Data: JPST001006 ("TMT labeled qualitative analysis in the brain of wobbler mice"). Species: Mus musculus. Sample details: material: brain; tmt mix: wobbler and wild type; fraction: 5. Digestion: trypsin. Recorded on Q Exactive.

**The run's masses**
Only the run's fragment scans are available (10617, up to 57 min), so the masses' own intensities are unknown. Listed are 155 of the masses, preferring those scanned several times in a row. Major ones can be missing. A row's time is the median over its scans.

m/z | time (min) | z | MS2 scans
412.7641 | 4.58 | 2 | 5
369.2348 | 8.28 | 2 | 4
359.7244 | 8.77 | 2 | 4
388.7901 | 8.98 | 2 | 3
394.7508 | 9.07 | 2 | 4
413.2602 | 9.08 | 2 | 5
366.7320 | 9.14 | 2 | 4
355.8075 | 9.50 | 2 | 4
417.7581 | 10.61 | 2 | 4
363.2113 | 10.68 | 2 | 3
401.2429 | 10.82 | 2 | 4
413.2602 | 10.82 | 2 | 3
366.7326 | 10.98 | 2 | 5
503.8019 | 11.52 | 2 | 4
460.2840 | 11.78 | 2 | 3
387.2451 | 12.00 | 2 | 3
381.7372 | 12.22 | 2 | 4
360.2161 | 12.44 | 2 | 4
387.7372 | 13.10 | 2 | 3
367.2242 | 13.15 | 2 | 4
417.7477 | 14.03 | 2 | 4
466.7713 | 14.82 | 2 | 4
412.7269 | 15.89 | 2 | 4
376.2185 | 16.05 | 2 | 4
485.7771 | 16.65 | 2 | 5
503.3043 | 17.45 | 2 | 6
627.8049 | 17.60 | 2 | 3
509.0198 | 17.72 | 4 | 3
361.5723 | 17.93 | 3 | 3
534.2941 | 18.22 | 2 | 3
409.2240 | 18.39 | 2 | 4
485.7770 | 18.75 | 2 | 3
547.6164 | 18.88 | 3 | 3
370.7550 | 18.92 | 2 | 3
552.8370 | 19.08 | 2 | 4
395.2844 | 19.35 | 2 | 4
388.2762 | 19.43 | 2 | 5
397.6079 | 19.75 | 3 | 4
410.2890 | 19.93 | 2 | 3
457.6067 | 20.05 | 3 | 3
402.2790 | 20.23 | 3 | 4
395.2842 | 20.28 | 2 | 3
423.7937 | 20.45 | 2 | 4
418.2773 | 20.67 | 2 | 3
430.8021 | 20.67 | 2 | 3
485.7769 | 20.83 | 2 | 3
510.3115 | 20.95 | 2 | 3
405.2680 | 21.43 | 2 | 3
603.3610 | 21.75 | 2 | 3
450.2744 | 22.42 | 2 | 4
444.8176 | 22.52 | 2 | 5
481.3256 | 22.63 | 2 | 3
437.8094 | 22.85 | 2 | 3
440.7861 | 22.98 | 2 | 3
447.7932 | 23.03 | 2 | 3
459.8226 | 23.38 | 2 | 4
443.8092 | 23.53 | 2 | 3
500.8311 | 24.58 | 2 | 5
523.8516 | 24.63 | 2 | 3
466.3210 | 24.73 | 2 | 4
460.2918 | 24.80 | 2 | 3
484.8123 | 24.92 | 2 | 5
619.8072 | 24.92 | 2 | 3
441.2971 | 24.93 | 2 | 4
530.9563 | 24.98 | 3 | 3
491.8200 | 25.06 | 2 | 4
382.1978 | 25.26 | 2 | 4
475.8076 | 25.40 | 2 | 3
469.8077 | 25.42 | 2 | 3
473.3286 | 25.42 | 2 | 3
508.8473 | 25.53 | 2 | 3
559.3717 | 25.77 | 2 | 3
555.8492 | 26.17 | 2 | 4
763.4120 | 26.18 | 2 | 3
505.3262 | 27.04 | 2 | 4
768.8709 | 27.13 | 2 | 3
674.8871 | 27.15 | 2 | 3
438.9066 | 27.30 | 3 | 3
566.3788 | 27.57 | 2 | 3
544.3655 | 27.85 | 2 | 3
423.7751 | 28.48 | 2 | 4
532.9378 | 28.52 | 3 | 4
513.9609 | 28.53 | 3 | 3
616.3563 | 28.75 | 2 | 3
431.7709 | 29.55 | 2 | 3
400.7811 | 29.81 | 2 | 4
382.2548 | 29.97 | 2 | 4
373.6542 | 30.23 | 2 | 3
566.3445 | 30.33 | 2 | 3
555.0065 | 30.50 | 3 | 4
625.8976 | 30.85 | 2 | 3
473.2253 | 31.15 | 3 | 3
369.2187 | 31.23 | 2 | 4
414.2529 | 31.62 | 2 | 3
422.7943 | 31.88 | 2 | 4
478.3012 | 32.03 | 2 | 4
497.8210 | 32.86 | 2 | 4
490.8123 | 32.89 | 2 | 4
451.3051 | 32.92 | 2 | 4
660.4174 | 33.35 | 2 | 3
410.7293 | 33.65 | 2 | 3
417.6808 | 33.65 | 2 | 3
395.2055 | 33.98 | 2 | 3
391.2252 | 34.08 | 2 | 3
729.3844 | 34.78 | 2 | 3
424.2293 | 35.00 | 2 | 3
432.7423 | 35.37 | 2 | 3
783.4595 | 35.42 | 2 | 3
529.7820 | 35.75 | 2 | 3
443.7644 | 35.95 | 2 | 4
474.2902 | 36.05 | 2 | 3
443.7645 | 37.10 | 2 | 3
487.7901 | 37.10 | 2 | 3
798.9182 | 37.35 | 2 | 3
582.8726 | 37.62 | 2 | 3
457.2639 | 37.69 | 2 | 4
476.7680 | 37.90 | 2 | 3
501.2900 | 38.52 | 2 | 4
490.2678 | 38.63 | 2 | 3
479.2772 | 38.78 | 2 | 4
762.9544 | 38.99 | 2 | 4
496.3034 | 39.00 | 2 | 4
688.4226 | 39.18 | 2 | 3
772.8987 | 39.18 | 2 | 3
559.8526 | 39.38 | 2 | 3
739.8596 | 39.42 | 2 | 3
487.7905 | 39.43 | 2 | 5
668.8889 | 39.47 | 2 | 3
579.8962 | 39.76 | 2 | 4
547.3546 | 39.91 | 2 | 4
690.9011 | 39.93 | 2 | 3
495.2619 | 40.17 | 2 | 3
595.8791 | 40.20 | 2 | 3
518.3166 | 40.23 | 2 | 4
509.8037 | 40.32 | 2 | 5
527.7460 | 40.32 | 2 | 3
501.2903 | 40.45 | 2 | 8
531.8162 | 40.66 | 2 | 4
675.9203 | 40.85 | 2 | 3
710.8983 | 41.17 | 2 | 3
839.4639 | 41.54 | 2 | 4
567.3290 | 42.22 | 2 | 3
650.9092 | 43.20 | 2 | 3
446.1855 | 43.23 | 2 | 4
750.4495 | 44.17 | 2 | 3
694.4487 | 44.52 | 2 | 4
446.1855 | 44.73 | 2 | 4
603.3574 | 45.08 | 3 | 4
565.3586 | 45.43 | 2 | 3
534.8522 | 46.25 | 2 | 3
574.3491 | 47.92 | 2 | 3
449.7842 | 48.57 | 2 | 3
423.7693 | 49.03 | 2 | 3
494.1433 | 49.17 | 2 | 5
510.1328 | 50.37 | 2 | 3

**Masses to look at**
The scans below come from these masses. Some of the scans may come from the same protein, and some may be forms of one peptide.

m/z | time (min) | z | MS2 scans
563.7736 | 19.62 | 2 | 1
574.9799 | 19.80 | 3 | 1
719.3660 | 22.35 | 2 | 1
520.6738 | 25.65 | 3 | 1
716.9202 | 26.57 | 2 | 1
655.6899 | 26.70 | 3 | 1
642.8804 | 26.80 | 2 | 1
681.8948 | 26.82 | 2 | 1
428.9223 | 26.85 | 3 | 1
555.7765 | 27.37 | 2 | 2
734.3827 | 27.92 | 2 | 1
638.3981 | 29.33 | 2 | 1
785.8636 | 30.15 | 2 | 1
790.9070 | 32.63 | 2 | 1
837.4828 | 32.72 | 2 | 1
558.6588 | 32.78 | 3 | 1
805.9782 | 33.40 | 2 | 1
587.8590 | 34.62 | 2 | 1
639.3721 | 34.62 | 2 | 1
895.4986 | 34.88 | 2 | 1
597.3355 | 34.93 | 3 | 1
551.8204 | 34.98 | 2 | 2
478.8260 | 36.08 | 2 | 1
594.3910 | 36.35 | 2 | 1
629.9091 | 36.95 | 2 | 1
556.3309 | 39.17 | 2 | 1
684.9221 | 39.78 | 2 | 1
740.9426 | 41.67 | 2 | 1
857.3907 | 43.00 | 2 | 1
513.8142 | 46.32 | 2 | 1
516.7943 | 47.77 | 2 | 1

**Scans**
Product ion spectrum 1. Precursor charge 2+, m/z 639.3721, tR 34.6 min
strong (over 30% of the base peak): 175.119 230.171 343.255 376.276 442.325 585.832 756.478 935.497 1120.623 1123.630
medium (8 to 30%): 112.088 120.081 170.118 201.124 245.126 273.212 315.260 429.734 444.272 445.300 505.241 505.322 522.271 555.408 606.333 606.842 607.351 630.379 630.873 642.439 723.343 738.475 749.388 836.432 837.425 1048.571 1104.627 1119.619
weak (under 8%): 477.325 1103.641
Best candidate: [+229.1629]-LVISNPYSR, near certain, 99%
Fragment ions: whole tag at 230.171, b5 at 756.478, b1 at 343.255, y1 at 175.119, y8 at 935.497, b2 at 442.325, y7 at 836.432, a1 at 315.260, b3 at 555.408, y4-NH3 at 505.241, b4 at 642.439, y4 at 522.271, b5-H2O at 738.475, y6 at 723.343, y2-NH3 at 245.126, int IS at 201.124, Imm-R-NH3 at 112.088, b8 at 1103.641

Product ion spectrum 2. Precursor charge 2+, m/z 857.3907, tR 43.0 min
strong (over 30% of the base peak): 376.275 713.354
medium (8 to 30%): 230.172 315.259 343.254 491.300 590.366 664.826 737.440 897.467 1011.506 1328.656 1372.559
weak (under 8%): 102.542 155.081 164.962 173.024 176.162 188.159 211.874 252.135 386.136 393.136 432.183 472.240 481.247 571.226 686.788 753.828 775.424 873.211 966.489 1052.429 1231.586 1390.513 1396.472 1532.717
Best candidate: [+42.0106]-MDPPGYNC[+57.0215]FVDK[+229.1629], near certain, 99%
Fragment ions: y10²⁺ at 713.354, y1 at 376.275, y9²⁺ at 664.826, y2 at 491.300, y6 at 1011.506, y4 at 737.440, y3 at 590.366, y5 at 897.467, y9 at 1328.656, int PPG at 252.135, int PGYN at 432.183, y8 at 1231.586, b3 at 386.136, int PG at 155.081

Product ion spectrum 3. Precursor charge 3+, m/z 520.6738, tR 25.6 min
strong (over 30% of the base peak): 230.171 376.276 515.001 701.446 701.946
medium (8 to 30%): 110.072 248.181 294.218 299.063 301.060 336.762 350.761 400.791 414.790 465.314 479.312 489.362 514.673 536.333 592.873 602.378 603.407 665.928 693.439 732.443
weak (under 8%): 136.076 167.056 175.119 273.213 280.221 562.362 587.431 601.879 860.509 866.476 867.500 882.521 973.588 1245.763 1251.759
Best candidate: [+229.1629]-K[+229.1629]LQENLK[+229.1629], near certain, 99%
Fragment ions: whole tag at 230.171, y1 at 376.276, precursor-NH3³⁺ at 515.001, b3²⁺ at 414.790, y3 at 603.407, b5²⁺ at 536.333, b6²⁺ at 592.873, b4²⁺ at 479.312, b1²⁺ at 294.218, b2²⁺ at 350.761, y4 at 732.443, precursor-H2O³⁺ at 514.673, y2 at 489.362, y5 at 860.509, b1 at 587.431, y6 at 973.588

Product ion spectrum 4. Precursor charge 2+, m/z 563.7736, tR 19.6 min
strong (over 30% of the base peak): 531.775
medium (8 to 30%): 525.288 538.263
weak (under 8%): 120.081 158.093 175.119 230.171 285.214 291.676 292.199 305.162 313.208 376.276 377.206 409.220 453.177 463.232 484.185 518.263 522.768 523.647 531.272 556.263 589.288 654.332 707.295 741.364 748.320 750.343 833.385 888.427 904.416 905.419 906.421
Best candidate: [+229.1629]-M[+15.9949]PDESFR, near certain, 98%
Fragment ions: precursor-CH4SO²⁺ at 531.775, y4 at 538.263, b3-CH4SO at 525.288, y1 at 175.119, whole tag at 230.171, y6 at 750.343, y3 at 409.220, Imm-F at 120.081, b4-CH4SO at 654.332, b5-CH4SO at 741.364, b1 at 377.206, y1-NH3 at 158.093, y2-NH3 at 305.162, b6-CH4SO at 888.427, b3 at 589.288

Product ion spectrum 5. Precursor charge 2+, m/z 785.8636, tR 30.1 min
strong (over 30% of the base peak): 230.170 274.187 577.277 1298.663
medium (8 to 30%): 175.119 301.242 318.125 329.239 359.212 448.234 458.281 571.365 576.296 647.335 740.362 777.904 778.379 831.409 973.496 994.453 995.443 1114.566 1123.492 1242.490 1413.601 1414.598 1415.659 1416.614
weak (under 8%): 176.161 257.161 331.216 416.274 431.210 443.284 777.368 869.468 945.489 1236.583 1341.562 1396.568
Best candidate: [+229.1629]-VSC[+57.0215]AMTDEIC[+57.0215]R, near certain, 99%
Fragment ions: whole tag at 230.170, y4 at 577.277, b7 at 994.453, b1 at 329.239, y1 at 175.119, y10 at 1242.490, a1 at 301.242, b8 at 1123.492, y8 at 995.443, y2-NH3 at 318.125, y3 at 448.234, b5 at 778.379, b4 at 647.335, b3 at 576.296, b2 at 416.274, b9 at 1236.583, y3-NH3 at 431.210

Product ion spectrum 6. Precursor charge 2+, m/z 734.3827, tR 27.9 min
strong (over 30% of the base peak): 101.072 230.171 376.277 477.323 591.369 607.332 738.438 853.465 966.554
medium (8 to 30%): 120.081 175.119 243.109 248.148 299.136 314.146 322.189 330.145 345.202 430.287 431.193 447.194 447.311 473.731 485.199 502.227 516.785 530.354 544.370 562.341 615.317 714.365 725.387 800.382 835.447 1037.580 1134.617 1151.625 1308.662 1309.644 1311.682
Best candidate: TSQNALDFNTK[+229.1629], near certain, 99%
Fragment ions: y5 at 853.465, y4 at 738.438, whole tag at 230.171, y6 at 966.554, y1 at 376.277, y3 at 591.369, Imm-Q at 101.072, y2 at 477.323, y7 at 1037.580, b5 at 502.227, y8 at 1151.625, Imm-F at 120.081, y5-H2O at 835.447, b5-NH3 at 485.199, b3-H2O at 299.136, b4 at 431.193, precursor-H2O²⁺ at 725.387, int QN at 243.109, y8-NH3 at 1134.617, int QNA at 314.146, int SQN at 330.145, b6 at 615.317

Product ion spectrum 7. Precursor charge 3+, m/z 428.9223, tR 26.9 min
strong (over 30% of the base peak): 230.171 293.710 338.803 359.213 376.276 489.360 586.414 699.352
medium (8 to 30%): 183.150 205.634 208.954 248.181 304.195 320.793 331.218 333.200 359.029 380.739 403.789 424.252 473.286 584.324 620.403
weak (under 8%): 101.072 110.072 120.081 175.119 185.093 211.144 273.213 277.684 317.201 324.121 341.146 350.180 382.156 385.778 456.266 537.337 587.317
Best candidate: [+229.1629]-EPQDPLK[+229.1629], near certain, 98%
Fragment ions: y1 at 376.276, y2 at 489.360, b1 at 359.213, b4 at 699.352, whole tag at 230.171, y3 at 586.414, y3²⁺ at 293.710, int PL-CO at 183.150, b3 at 584.324, a1 at 331.218, int PQD at 341.146, int PL at 211.144, b2 at 456.266, Imm-Q at 101.072

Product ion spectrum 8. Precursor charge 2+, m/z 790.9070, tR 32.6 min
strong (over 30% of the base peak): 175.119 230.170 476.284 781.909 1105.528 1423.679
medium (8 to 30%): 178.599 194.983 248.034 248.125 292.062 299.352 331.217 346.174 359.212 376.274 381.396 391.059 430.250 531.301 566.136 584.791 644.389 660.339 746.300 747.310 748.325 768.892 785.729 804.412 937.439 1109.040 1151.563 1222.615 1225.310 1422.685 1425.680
Best candidate: [+229.1629]-EATLC[+57.0215]VSDLSTR, near certain, 99%
Fragment ions: y4 at 476.284, whole tag at 230.170, b8 at 1105.528, precursor-H2O²⁺ at 781.909, y1 at 175.119, b1 at 359.212, a1 at 331.217, y11 at 1222.615, b4 at 644.389, b2 at 430.250, b5 at 804.412, y8 at 937.439, b3 at 531.301, y6-H2O at 660.339, y3-NH3 at 346.174, y10 at 1151.563

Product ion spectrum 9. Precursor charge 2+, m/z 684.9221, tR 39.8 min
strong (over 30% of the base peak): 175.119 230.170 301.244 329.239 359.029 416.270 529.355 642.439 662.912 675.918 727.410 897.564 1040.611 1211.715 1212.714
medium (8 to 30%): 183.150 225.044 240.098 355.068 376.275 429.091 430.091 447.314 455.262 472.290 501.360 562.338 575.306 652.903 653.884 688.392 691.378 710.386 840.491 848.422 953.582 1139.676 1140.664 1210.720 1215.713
Best candidate: [+229.1629]-VSILPGTPLSR, near certain, 99%
Fragment ions: whole tag at 230.170, b4 at 642.439, y7 at 727.410, y10 at 1040.611, b1 at 329.239, b3 at 529.355, b2 at 416.270, a1 at 301.244, precursor-H2O²⁺ at 675.918, y1 at 175.119, b7 at 897.564, y8 at 840.491, y4-NH3 at 455.262, y9 at 953.582, a3 at 501.360, y4 at 472.290, y7-NH3 at 710.386
Further peaks fit a co-eluting peptide: [+229.1629]-DVMIC[+57.0215]PDTSLEDAK[+229.1629] (3+, m/z 684.68): y1 at 376.275, y2 at 447.314, y3 at 562.338, b3 at 575.306, b4 at 688.392, y4 at 691.378, b5 at 848.422

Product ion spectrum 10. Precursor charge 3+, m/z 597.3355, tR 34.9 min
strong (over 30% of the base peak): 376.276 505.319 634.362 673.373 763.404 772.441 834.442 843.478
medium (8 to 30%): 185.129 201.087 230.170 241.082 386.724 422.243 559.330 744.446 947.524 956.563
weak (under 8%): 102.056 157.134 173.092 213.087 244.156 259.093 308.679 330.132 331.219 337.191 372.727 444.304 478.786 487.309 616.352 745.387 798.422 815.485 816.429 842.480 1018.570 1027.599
Best candidate: [+229.1629]-TLDNVAIAEEEK[+229.1629], near certain, 99%
Fragment ions: b6 at 843.478, b4 at 673.373, y1 at 376.276, y2 at 505.319, y3 at 634.362, y5 at 834.442, b5 at 772.441, y4 at 763.404, whole tag at 230.170, b3 at 559.330, int AE at 201.087, b7 at 956.563, y6 at 947.524, int AI at 185.129, int EE-H2O at 241.082, a5 at 744.446, y4-H2O at 745.387, int AE-CO at 173.092, y3-H2O at 616.352, int AI-CO at 157.134, y2-H2O at 487.309, Imm-E at 102.056, b2 at 444.304, b8 at 1027.599, y5-H2O at 816.429, y7 at 1018.570, int EE at 259.093, a6 at 815.485, y2-H2O²⁺ at 244.156, b1 at 331.219, int AEE at 330.132, y3-H2O²⁺ at 308.679

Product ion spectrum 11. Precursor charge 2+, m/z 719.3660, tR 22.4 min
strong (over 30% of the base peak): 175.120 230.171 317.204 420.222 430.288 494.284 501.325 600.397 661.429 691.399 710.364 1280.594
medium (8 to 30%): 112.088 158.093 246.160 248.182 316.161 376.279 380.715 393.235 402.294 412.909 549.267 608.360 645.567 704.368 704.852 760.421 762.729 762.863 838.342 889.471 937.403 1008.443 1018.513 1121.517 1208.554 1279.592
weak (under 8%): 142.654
Best candidate: [+229.1629]-SLAVC[+57.0215]EESSAR, near certain, 99%
Fragment ions: whole tag at 230.171, y1 at 175.120, b4 at 600.397, b1 at 317.204, y4 at 420.222, precursor-H2O²⁺ at 710.364, b3 at 501.325, b2 at 430.288, b7 at 1018.513, y5 at 549.267, b6 at 889.471, y9 at 1008.443, b5 at 760.421, y10 at 1121.517, y7 at 838.342, y1-NH3 at 158.093, Imm-R-NH3 at 112.088, y8 at 937.403, y2 at 246.160, a2 at 402.294, y3-NH3 at 316.161

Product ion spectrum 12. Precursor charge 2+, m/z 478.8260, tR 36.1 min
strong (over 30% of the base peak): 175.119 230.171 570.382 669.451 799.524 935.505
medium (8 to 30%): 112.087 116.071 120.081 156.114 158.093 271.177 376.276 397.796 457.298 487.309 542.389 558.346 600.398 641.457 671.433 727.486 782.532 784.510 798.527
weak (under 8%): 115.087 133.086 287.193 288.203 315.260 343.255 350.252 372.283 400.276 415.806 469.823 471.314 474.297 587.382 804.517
Best candidate: [+229.1629]-GLGLVIR, very likely, 85%
Fragment ions: y1 at 175.119, b5 at 669.451, b4 at 570.382, whole tag at 230.171, y2-NH3 at 271.177, b6 at 782.532, y1-NH3 at 158.093, b3 at 457.298, a5 at 641.457, a4 at 542.389, Imm-R-NH3 at 112.087, precursor-H2O²⁺ at 469.823, b2 at 400.276, b1 at 287.193, y2 at 288.203, a2 at 372.283

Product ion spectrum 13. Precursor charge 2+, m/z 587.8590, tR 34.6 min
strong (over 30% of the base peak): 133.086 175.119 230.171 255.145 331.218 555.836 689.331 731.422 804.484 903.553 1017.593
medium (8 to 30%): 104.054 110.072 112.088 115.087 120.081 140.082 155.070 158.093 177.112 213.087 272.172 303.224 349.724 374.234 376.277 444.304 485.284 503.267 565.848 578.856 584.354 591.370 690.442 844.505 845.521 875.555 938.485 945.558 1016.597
Best candidate: [+229.1629]-TIFVGGVPR, near certain, 99%
Fragment ions: y2-NH3 at 255.145, whole tag at 230.171, b6 at 804.484, y1 at 175.119, b1 at 331.218, b7 at 903.553, y7 at 731.422, y8 at 844.505, b2 at 444.304, y2 at 272.172, b3 at 591.370, y5 at 485.284, precursor-H2O²⁺ at 578.856, b4 at 690.442, a7 at 875.555, Imm-R-NH3 at 112.088, y1-NH3 at 158.093, y6 at 584.354, Imm-F at 120.081, a1 at 303.224

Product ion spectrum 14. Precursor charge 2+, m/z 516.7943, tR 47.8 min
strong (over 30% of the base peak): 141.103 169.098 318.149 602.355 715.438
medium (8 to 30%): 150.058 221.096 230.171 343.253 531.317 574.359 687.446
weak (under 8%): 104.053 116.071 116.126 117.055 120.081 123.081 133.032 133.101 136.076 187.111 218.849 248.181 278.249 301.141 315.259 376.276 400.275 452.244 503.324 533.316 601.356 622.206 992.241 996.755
Best candidate: [+229.1629]-IGMAIPAM, near certain, 99%
Fragment ions: b4 at 602.355, int PA at 169.098, b5 at 715.438, y3 at 318.149, int PA-CO at 141.103, b3 at 531.317, whole tag at 230.171, a5 at 687.446, y2 at 221.096, a4 at 574.359, y1 at 150.058, b1 at 343.253, b2 at 400.275, a3 at 503.324, Imm-M at 104.053, a1 at 315.259

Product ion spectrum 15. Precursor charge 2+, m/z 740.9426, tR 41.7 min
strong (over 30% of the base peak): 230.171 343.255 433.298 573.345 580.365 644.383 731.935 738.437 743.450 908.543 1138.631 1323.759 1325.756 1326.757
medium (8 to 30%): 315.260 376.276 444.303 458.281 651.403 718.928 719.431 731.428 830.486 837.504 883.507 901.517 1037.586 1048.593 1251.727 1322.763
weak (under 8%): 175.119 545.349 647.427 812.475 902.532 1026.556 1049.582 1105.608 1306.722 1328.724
Best candidate: [+229.1629]-LTEAVSAFGK[+229.1629], near certain, 99%
Fragment ions: whole tag at 230.171, y5 at 738.437, b1 at 343.255, b3 at 573.345, b4 at 644.383, y9 at 1138.631, precursor-H2O²⁺ at 731.935, b5 at 743.450, y2 at 433.298, y3 at 580.365, y7 at 908.543, a1 at 315.260, y1 at 376.276, y6 at 837.504, b6 at 830.486, b2 at 444.303, y4 at 651.403, y8 at 1037.586, b7 at 901.517, b8 at 1048.593, b7-H2O at 883.507, a3 at 545.349, b9 at 1105.608, b6-H2O at 812.475

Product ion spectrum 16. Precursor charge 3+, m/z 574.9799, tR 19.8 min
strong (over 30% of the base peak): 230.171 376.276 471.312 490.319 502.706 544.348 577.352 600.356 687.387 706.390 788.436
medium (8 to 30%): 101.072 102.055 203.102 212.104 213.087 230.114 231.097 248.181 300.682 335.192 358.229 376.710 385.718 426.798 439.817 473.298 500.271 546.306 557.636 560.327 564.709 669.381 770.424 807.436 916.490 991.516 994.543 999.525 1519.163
Best candidate: [+229.1629]-QLESTQTESNK[+229.1629], near certain, 99%
Fragment ions: y3 at 577.352, whole tag at 230.171, b4 at 687.387, b3 at 600.356, y1 at 376.276, y4 at 706.390, b2 at 471.312, y2 at 490.319, b5 at 788.436, y5 at 807.436, b5-H2O at 770.424, Imm-E at 102.055, b6 at 916.490, b1 at 358.229, b4-H2O at 669.381, int TE-H2O at 213.087, int TQ at 230.114, int TE at 231.097, y3-NH3 at 560.327, int TQ-H2O at 212.104, b7-H2O at 999.525, int TE-CO at 203.102, Imm-Q at 101.072

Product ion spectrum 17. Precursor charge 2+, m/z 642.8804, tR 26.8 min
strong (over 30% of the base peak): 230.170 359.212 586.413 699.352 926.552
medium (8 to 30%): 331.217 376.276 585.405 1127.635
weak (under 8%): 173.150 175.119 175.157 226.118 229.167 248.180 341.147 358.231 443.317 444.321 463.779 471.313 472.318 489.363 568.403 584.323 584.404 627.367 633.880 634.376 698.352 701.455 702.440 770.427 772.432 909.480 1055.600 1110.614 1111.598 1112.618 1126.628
Same neutral mass as scan 7, in a different charge state and at about the same time. The peaks in common include that scan's b1, b3, b4, y1, y2 and y3.
Best candidate: [+229.1629]-EPQDPLK[+229.1629], near certain, 98%
Fragment ions: y3 at 586.413, b4 at 699.352, b1 at 359.212, y6 at 926.552, whole tag at 230.170, y1 at 376.276, a1 at 331.217, y6²⁺ at 463.779, int PQD at 341.147, precursor-H2O²⁺ M+1 at 634.376, int PQ at 226.118, precursor-H2O²⁺ at 633.880, b3 at 584.323, b6 at 909.480, y2 at 489.363, y3-H2O at 568.403

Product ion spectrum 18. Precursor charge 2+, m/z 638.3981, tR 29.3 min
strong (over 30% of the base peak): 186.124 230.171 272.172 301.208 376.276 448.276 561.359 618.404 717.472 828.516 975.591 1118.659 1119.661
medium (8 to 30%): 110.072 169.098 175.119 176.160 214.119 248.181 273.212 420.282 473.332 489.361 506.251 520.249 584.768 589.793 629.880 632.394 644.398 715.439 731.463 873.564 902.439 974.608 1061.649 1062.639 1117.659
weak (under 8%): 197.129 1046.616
Best candidate: [+229.1629]-AFPVAGQK[+229.1629], near certain, 99%
Fragment ions: whole tag at 230.171, y6 at 828.516, b2 at 448.276, y1 at 376.276, b1 at 301.208, y7 at 975.591, y3 at 561.359, y4 at 632.394, a1 at 273.212, a2 at 420.282, b5 at 715.439, precursor-NH3²⁺ at 629.880, b4 at 644.398, y5 at 731.463, int PV at 197.129

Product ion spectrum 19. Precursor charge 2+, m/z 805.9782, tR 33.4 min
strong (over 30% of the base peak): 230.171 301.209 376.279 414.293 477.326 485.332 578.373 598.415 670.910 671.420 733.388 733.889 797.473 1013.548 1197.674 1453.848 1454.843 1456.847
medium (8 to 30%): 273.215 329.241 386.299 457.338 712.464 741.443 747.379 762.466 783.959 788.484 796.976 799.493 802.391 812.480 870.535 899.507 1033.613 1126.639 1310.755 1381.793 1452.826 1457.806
Best candidate: [+229.1629]-AIAINSAYTTK[+229.1629], near certain, 99%
Fragment ions: whole tag at 230.171, b2 at 414.293, b1 at 301.209, b3 at 485.332, y7 at 1013.548, y9 at 1197.674, b4 at 598.415, precursor-NH3²⁺ at 797.473, y1 at 376.279, y2 at 477.326, y3 at 578.373, b5 at 712.464, y8 at 1126.639, a1 at 273.215, b7 at 870.535, y6 at 899.507, a2 at 386.299, precursor-H2O²⁺ at 796.976, y5 at 812.480, y10 at 1310.755, y4 at 741.443, b6 at 799.493, a3 at 457.338

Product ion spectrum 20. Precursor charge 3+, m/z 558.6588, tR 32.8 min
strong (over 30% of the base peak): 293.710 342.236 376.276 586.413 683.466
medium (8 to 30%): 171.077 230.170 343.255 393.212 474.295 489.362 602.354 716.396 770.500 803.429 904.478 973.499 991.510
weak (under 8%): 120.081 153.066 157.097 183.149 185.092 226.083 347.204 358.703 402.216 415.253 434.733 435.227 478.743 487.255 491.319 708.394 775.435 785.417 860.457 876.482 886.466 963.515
Best candidate: [+229.1629]-LMQNSTSPPLK[+229.1629], near certain, 99%
Fragment ions: y4²⁺ at 342.236, y3 at 586.413, y4 at 683.466, y3²⁺ at 293.710, y1 at 376.276, b3 at 602.354, b2 at 474.295, b4 at 716.396, y2 at 489.362, whole tag at 230.170, b7 at 991.510, b5 at 803.429, b6 at 904.478, b1 at 343.255, y5 at 770.500, b7-H2O at 973.499, b6-H2O at 886.466, int SP-CO at 157.097, a7 at 963.515, b5-H2O at 785.417, int SP at 185.092, a6 at 876.482, a5 at 775.435

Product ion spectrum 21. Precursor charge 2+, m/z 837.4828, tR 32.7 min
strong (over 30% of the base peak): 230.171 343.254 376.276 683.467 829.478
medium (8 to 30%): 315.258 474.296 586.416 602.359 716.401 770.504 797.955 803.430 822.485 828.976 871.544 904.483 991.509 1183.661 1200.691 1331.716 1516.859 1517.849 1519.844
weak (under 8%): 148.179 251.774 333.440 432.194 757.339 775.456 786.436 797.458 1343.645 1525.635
Same neutral mass as scan 20, at another charge and at about the same time. The peaks in common include scan 20's b4, b5, b6, b7, y1, y3, y4 and y5.
Best candidate: [+229.1629]-LMQNSTSPPLK[+229.1629], near certain, 99%
Fragment ions: y4 at 683.467, whole tag at 230.171, y1 at 376.276, b1 at 343.254, precursor-NH3²⁺ M+1 at 829.478, b7 at 991.509, b2 at 474.296, precursor-NH3²⁺ at 828.976, b3 at 602.359, y5 at 770.504, y3 at 586.416, b4 at 716.401, a1 at 315.258, b5 at 803.430, y10 at 1331.716, y9 at 1200.691, y9-NH3 at 1183.661, y6 at 871.544, b6 at 904.483

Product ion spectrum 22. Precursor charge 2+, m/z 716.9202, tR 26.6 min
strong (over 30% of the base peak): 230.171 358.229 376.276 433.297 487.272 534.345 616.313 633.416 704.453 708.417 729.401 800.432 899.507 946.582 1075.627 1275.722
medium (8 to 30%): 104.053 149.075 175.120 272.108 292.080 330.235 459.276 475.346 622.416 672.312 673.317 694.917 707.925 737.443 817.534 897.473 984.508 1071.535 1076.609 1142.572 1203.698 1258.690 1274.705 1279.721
Best candidate: [+229.1629]-QEEIAVTGK[+229.1629], near certain, 99%
Fragment ions: whole tag at 230.171, y3 at 534.345, y5 at 704.453, b3 at 616.313, y1 at 376.276, b5 at 800.432, b4 at 729.401, b6 at 899.507, y2 at 433.297, b2 at 487.272, y4 at 633.416, b1 at 358.229, y8 at 1075.627, precursor-NH3²⁺ at 708.417, y7 at 946.582, y6 at 817.534, precursor-H2O²⁺ at 707.925, a1 at 330.235, a2 at 459.276

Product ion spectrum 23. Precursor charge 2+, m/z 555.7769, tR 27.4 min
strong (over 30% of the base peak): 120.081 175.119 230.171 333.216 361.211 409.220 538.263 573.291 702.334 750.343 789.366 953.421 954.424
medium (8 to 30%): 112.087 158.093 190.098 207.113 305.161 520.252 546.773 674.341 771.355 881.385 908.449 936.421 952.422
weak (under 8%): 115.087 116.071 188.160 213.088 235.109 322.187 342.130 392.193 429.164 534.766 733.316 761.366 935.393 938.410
Compared with scan 4, this peptide measures about 15.99 Da lighter. Shared peaks include that scan's y1, y3, y4 and y6. Moved by the same mass: that scan's b1 to 361.211, b3 to 573.291.
Best candidate: [+229.1629]-MPDESFR, near certain, 99%
Fragment ions: y4 at 538.263, b3 at 573.291, whole tag at 230.171, y6 at 750.343, b1 at 361.211, y1 at 175.119, Imm-F at 120.081, a1 at 333.216, b5 at 789.366, y3 at 409.220, b4 at 702.334, y1-NH3 at 158.093, y2-NH3 at 305.161, b5-H2O at 771.355, Imm-R-NH3 at 112.087, precursor-H2O²⁺ at 546.773, int SF-CO at 207.113, a4 at 674.341, y4-H2O at 520.252, int PDE at 342.130, int PD at 213.088, y6-NH3 at 733.316, int PDES at 429.164, a5 at 761.366, y2 at 322.187, y3-NH3 at 392.193, int SF at 235.109

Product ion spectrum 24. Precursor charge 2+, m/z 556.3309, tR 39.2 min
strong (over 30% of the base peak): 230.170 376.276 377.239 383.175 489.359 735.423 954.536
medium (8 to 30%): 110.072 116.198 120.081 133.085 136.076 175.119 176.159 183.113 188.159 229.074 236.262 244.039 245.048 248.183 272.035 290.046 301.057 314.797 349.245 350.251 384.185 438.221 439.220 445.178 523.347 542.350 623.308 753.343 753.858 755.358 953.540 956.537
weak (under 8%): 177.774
Best candidate: no reliable match

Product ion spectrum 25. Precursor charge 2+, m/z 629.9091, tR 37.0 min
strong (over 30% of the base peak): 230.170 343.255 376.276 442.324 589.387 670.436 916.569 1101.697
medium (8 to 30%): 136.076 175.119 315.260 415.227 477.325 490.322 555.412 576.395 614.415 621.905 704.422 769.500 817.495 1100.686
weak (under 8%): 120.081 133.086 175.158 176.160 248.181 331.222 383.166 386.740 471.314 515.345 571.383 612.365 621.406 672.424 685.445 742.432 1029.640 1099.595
Best candidate: [+229.1629]-IVLDVNK[+229.1629], near certain, 99%
Fragment ions: whole tag at 230.170, b1 at 343.255, y3 at 589.387, b4 at 670.436, b2 at 442.324, y1 at 376.276, y6 at 916.569, a1 at 315.260, y5 at 817.495, y4 at 704.422, y2 at 490.322, b3 at 555.412, b5 at 769.500, precursor-NH3²⁺ M+1 at 621.905, precursor-NH3²⁺ at 621.406

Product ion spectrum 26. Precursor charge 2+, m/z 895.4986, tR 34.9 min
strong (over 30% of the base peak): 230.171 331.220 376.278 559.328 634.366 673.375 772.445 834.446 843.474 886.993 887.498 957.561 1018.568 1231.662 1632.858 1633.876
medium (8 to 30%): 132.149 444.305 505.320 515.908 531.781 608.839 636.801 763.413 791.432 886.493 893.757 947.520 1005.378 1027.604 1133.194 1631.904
The same neutral mass as scan 10, at another charge and at about the same time. Shared peaks include scan 10's b8, y1, y2, y3, y4, y5, y6 and y7.
Best candidate: [+229.1629]-TLDNVAIAEEEK[+229.1629], near certain, 99%
Fragment ions: b3 at 559.328, whole tag at 230.171, b6 at 843.474, y7 at 1018.568, b5 at 772.445, y5 at 834.446, precursor-NH3²⁺ M+1 at 887.498, y1 at 376.278, b4 at 673.375, y3 at 634.366, precursor-NH3²⁺ at 886.993, b1 at 331.220, y4 at 763.413, y6 at 947.520, b8 at 1027.604, y2 at 505.320, b2 at 444.305, precursor-H2O²⁺ at 886.493

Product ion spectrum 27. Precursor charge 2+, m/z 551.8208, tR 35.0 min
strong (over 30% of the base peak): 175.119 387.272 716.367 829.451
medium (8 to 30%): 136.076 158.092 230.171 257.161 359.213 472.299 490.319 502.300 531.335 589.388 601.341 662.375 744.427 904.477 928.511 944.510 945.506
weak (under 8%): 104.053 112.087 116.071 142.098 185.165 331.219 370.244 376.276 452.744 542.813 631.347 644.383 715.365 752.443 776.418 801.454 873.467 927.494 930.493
Best candidate: [+229.1629]-ELEDLVR, near certain, 99%
Fragment ions: b4 at 716.367, y3 at 387.272, y1 at 175.119, b5 at 829.451, whole tag at 230.171, b1 at 359.213, b3 at 601.341, y6 at 744.427, y4 at 502.300, y2-NH3 at 257.161, y1-NH3 at 158.092, b2 at 472.299, precursor-H2O²⁺ at 542.813, a1 at 331.219, Imm-R-NH3 at 112.087, y3-NH3 at 370.244, y5 at 631.347, a5 at 801.454

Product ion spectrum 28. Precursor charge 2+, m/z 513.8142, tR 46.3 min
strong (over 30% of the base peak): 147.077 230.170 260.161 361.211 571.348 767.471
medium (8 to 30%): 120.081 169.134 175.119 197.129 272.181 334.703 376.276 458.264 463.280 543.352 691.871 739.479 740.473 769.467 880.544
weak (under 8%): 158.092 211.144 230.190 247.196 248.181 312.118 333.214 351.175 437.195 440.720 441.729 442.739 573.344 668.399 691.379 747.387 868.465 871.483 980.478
Best candidate: [+229.1629]-MPIPVIQ, near certain, 98%
Fragment ions: b3 at 571.348, y1 at 147.077, b5 at 767.471, whole tag at 230.170, b1 at 361.211, y2 at 260.161, a5 at 739.479, int PV at 197.129, int PV-CO at 169.134, b2 at 458.264, a3 at 543.352, a1 at 333.214, b4 at 668.399, int PI at 211.144

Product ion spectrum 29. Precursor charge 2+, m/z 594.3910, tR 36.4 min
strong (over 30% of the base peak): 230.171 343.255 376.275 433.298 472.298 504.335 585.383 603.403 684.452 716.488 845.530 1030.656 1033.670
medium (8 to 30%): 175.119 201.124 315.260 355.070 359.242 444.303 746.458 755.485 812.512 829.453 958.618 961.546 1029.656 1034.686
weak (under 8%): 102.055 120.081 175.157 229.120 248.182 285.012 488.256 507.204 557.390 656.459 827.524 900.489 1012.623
Best candidate: [+229.1629]-LELVAGK[+229.1629], near certain, 99%
Fragment ions: whole tag at 230.171, b2 at 472.298, y3 at 504.335, b3 at 585.383, b4 at 684.452, y4 at 603.403, y6 at 845.530, b1 at 343.255, y2 at 433.298, y5 at 716.488, y1 at 376.275, a1 at 315.260, b5 at 755.485, a2 at 444.303, b6 at 812.512, a3 at 557.390, a4 at 656.459, y6-H2O at 827.524, Imm-E at 102.055

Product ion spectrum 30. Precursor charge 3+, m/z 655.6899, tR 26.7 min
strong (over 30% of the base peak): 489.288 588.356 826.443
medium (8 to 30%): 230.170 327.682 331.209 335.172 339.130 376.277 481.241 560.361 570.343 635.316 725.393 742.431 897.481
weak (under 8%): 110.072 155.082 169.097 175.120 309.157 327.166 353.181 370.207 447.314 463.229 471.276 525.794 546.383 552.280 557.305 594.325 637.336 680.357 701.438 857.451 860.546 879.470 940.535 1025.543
Best candidate: [+229.1629]-ATSVPGPTQATAPPEVGR, near certain, 99%
Fragment ions: b4 at 588.356, y8 at 826.443, b3 at 489.288, b6 at 742.431, y9 at 897.481, a4 at 560.361, y6²⁺ at 327.682, b4-H2O at 570.343, y7 at 725.393, int PGPTQ at 481.241, whole tag at 230.170, y3 at 331.209, y10 at 1025.543, y5 at 557.305, int PG at 155.082, int PTQ-H2O at 309.157, int PGPTQA at 552.280, b8 at 940.535, int PTQ at 327.166, int PGPT at 353.181, b3-H2O at 471.276, int AP at 169.097, y6-NH3 at 637.336, y14-H2O²⁺ at 680.357, y9-H2O at 879.470, y1 at 175.120

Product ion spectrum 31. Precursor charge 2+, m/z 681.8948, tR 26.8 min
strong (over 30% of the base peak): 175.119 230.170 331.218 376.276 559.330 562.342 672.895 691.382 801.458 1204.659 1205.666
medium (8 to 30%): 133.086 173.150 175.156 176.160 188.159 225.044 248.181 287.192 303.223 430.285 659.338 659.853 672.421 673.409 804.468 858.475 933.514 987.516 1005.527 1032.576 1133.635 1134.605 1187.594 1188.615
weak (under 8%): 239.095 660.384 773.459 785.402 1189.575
Best candidate: [+229.1629]-TVEIEGEK[+229.1629], near certain, 99%
Fragment ions: whole tag at 230.170, b3 at 559.330, y3 at 562.342, y1 at 376.276, b1 at 331.218, b5 at 801.458, precursor-H2O²⁺ at 672.895, y4 at 691.382, b2 at 430.285, y5 at 804.468, y6 at 933.514, y7 at 1032.576, b7 at 987.516, b4 at 672.421, a1 at 303.223, b6 at 858.475, a5 at 773.459

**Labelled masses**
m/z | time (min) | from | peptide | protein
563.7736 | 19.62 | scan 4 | [+229.1629]-M[+15.9949]PDESFR | Atp2b2
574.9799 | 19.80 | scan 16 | [+229.1629]-QLESTQTESNK[+229.1629] | Kif5b
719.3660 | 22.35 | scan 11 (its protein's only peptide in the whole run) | [+229.1629]-SLAVC[+57.0215]EESSAR | Arpp21 (rests on one peptide)
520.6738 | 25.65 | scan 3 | [+229.1629]-K[+229.1629]LQENLK[+229.1629] | Ube2o
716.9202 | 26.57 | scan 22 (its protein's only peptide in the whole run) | [+229.1629]-QEEIAVTGK[+229.1629] | Vcpip1 (rests on one peptide)
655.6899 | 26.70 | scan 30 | [+229.1629]-ATSVPGPTQATAPPEVGR | Bsn
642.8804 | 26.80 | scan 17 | [+229.1629]-EPQDPLK[+229.1629] | Bsn
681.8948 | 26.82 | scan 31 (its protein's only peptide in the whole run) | [+229.1629]-TVEIEGEK[+229.1629] | Rab33a (rests on one peptide)
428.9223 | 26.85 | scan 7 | [+229.1629]-EPQDPLK[+229.1629] | Bsn
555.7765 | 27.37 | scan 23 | [+229.1629]-MPDESFR | Atp2b2
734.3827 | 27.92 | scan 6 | TSQNALDFNTK[+229.1629] | Atp8a1
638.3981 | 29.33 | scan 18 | [+229.1629]-AFPVAGQK[+229.1629] | Rad23b (or a close relative)
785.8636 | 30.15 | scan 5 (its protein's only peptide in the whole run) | [+229.1629]-VSC[+57.0215]AMTDEIC[+57.0215]R | Mfn1 (rests on one peptide)
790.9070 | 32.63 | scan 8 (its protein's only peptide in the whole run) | [+229.1629]-EATLC[+57.0215]VSDLSTR | Htr2a (rests on one peptide)
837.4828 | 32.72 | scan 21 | [+229.1629]-LMQNSTSPPLK[+229.1629] | Atp8a1
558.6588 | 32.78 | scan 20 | [+229.1629]-LMQNSTSPPLK[+229.1629] | Atp8a1
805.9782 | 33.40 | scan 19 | [+229.1629]-AIAINSAYTTK[+229.1629] | Atp2b2
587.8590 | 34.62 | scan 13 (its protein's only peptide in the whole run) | [+229.1629]-TIFVGGVPR | Cpeb2 (or a close relative) (rests on one peptide)
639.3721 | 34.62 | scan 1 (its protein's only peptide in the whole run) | [+229.1629]-LVISNPYSR | Dcaf6 (rests on one peptide)
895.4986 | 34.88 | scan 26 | [+229.1629]-TLDNVAIAEEEK[+229.1629] | Ube2o
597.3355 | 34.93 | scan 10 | [+229.1629]-TLDNVAIAEEEK[+229.1629] | Ube2o
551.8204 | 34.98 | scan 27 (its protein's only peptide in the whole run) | [+229.1629]-ELEDLVR | Sirt2 (rests on one peptide)
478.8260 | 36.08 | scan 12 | [+229.1629]-GLGLVIR | Gcn1 (or a close relative)
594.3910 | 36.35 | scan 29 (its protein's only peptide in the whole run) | [+229.1629]-LELVAGK[+229.1629] | Cisd3 (rests on one peptide)
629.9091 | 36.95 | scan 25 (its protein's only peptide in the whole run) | [+229.1629]-IVLDVNK[+229.1629] | Ksr2 (rests on one peptide)
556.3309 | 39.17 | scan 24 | no label | -
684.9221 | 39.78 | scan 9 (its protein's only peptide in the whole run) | [+229.1629]-VSILPGTPLSR | Kcnma1 (rests on one peptide)
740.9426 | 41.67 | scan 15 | [+229.1629]-LTEAVSAFGK[+229.1629] | Bsn
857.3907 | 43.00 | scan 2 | [+42.0106]-MDPPGYNC[+57.0215]FVDK[+229.1629] | Tbc1d24
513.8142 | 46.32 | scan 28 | [+229.1629]-MPIPVIQ | Fh
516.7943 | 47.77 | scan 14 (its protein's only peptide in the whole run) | [+229.1629]-IGMAIPAM | Sfxn3 (rests on one peptide)

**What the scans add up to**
- Scans 3, 10 and 26: 2 peptides of (E3-independent) E2 ubiquitin-conjugating enzyme UBE2O (Ube2o, Q6ZPJ3). These scans cover residues 856-862 and 864-875 of its 1288 residues.
- Scans 4, 19 and 23: 2 peptides of Plasma membrane calcium-transporting ATPase 2 (Atp2b2, Q9R0K7). These scans cover residues 496-506 and 570-576 of its 1198 residues.
- Scans 6, 20 and 21: 2 peptides of Phospholipid-transporting ATPase IA (Atp8a1, P70704). These scans cover residues 276-286 and 929-939 of its 1164 residues.
- Scans 7, 15, 17 and 30: 3 peptides of Protein bassoon (Bsn, O88737). These scans cover residues 282-299, 1360-1366 and 3927-3936 of its 3942 residues.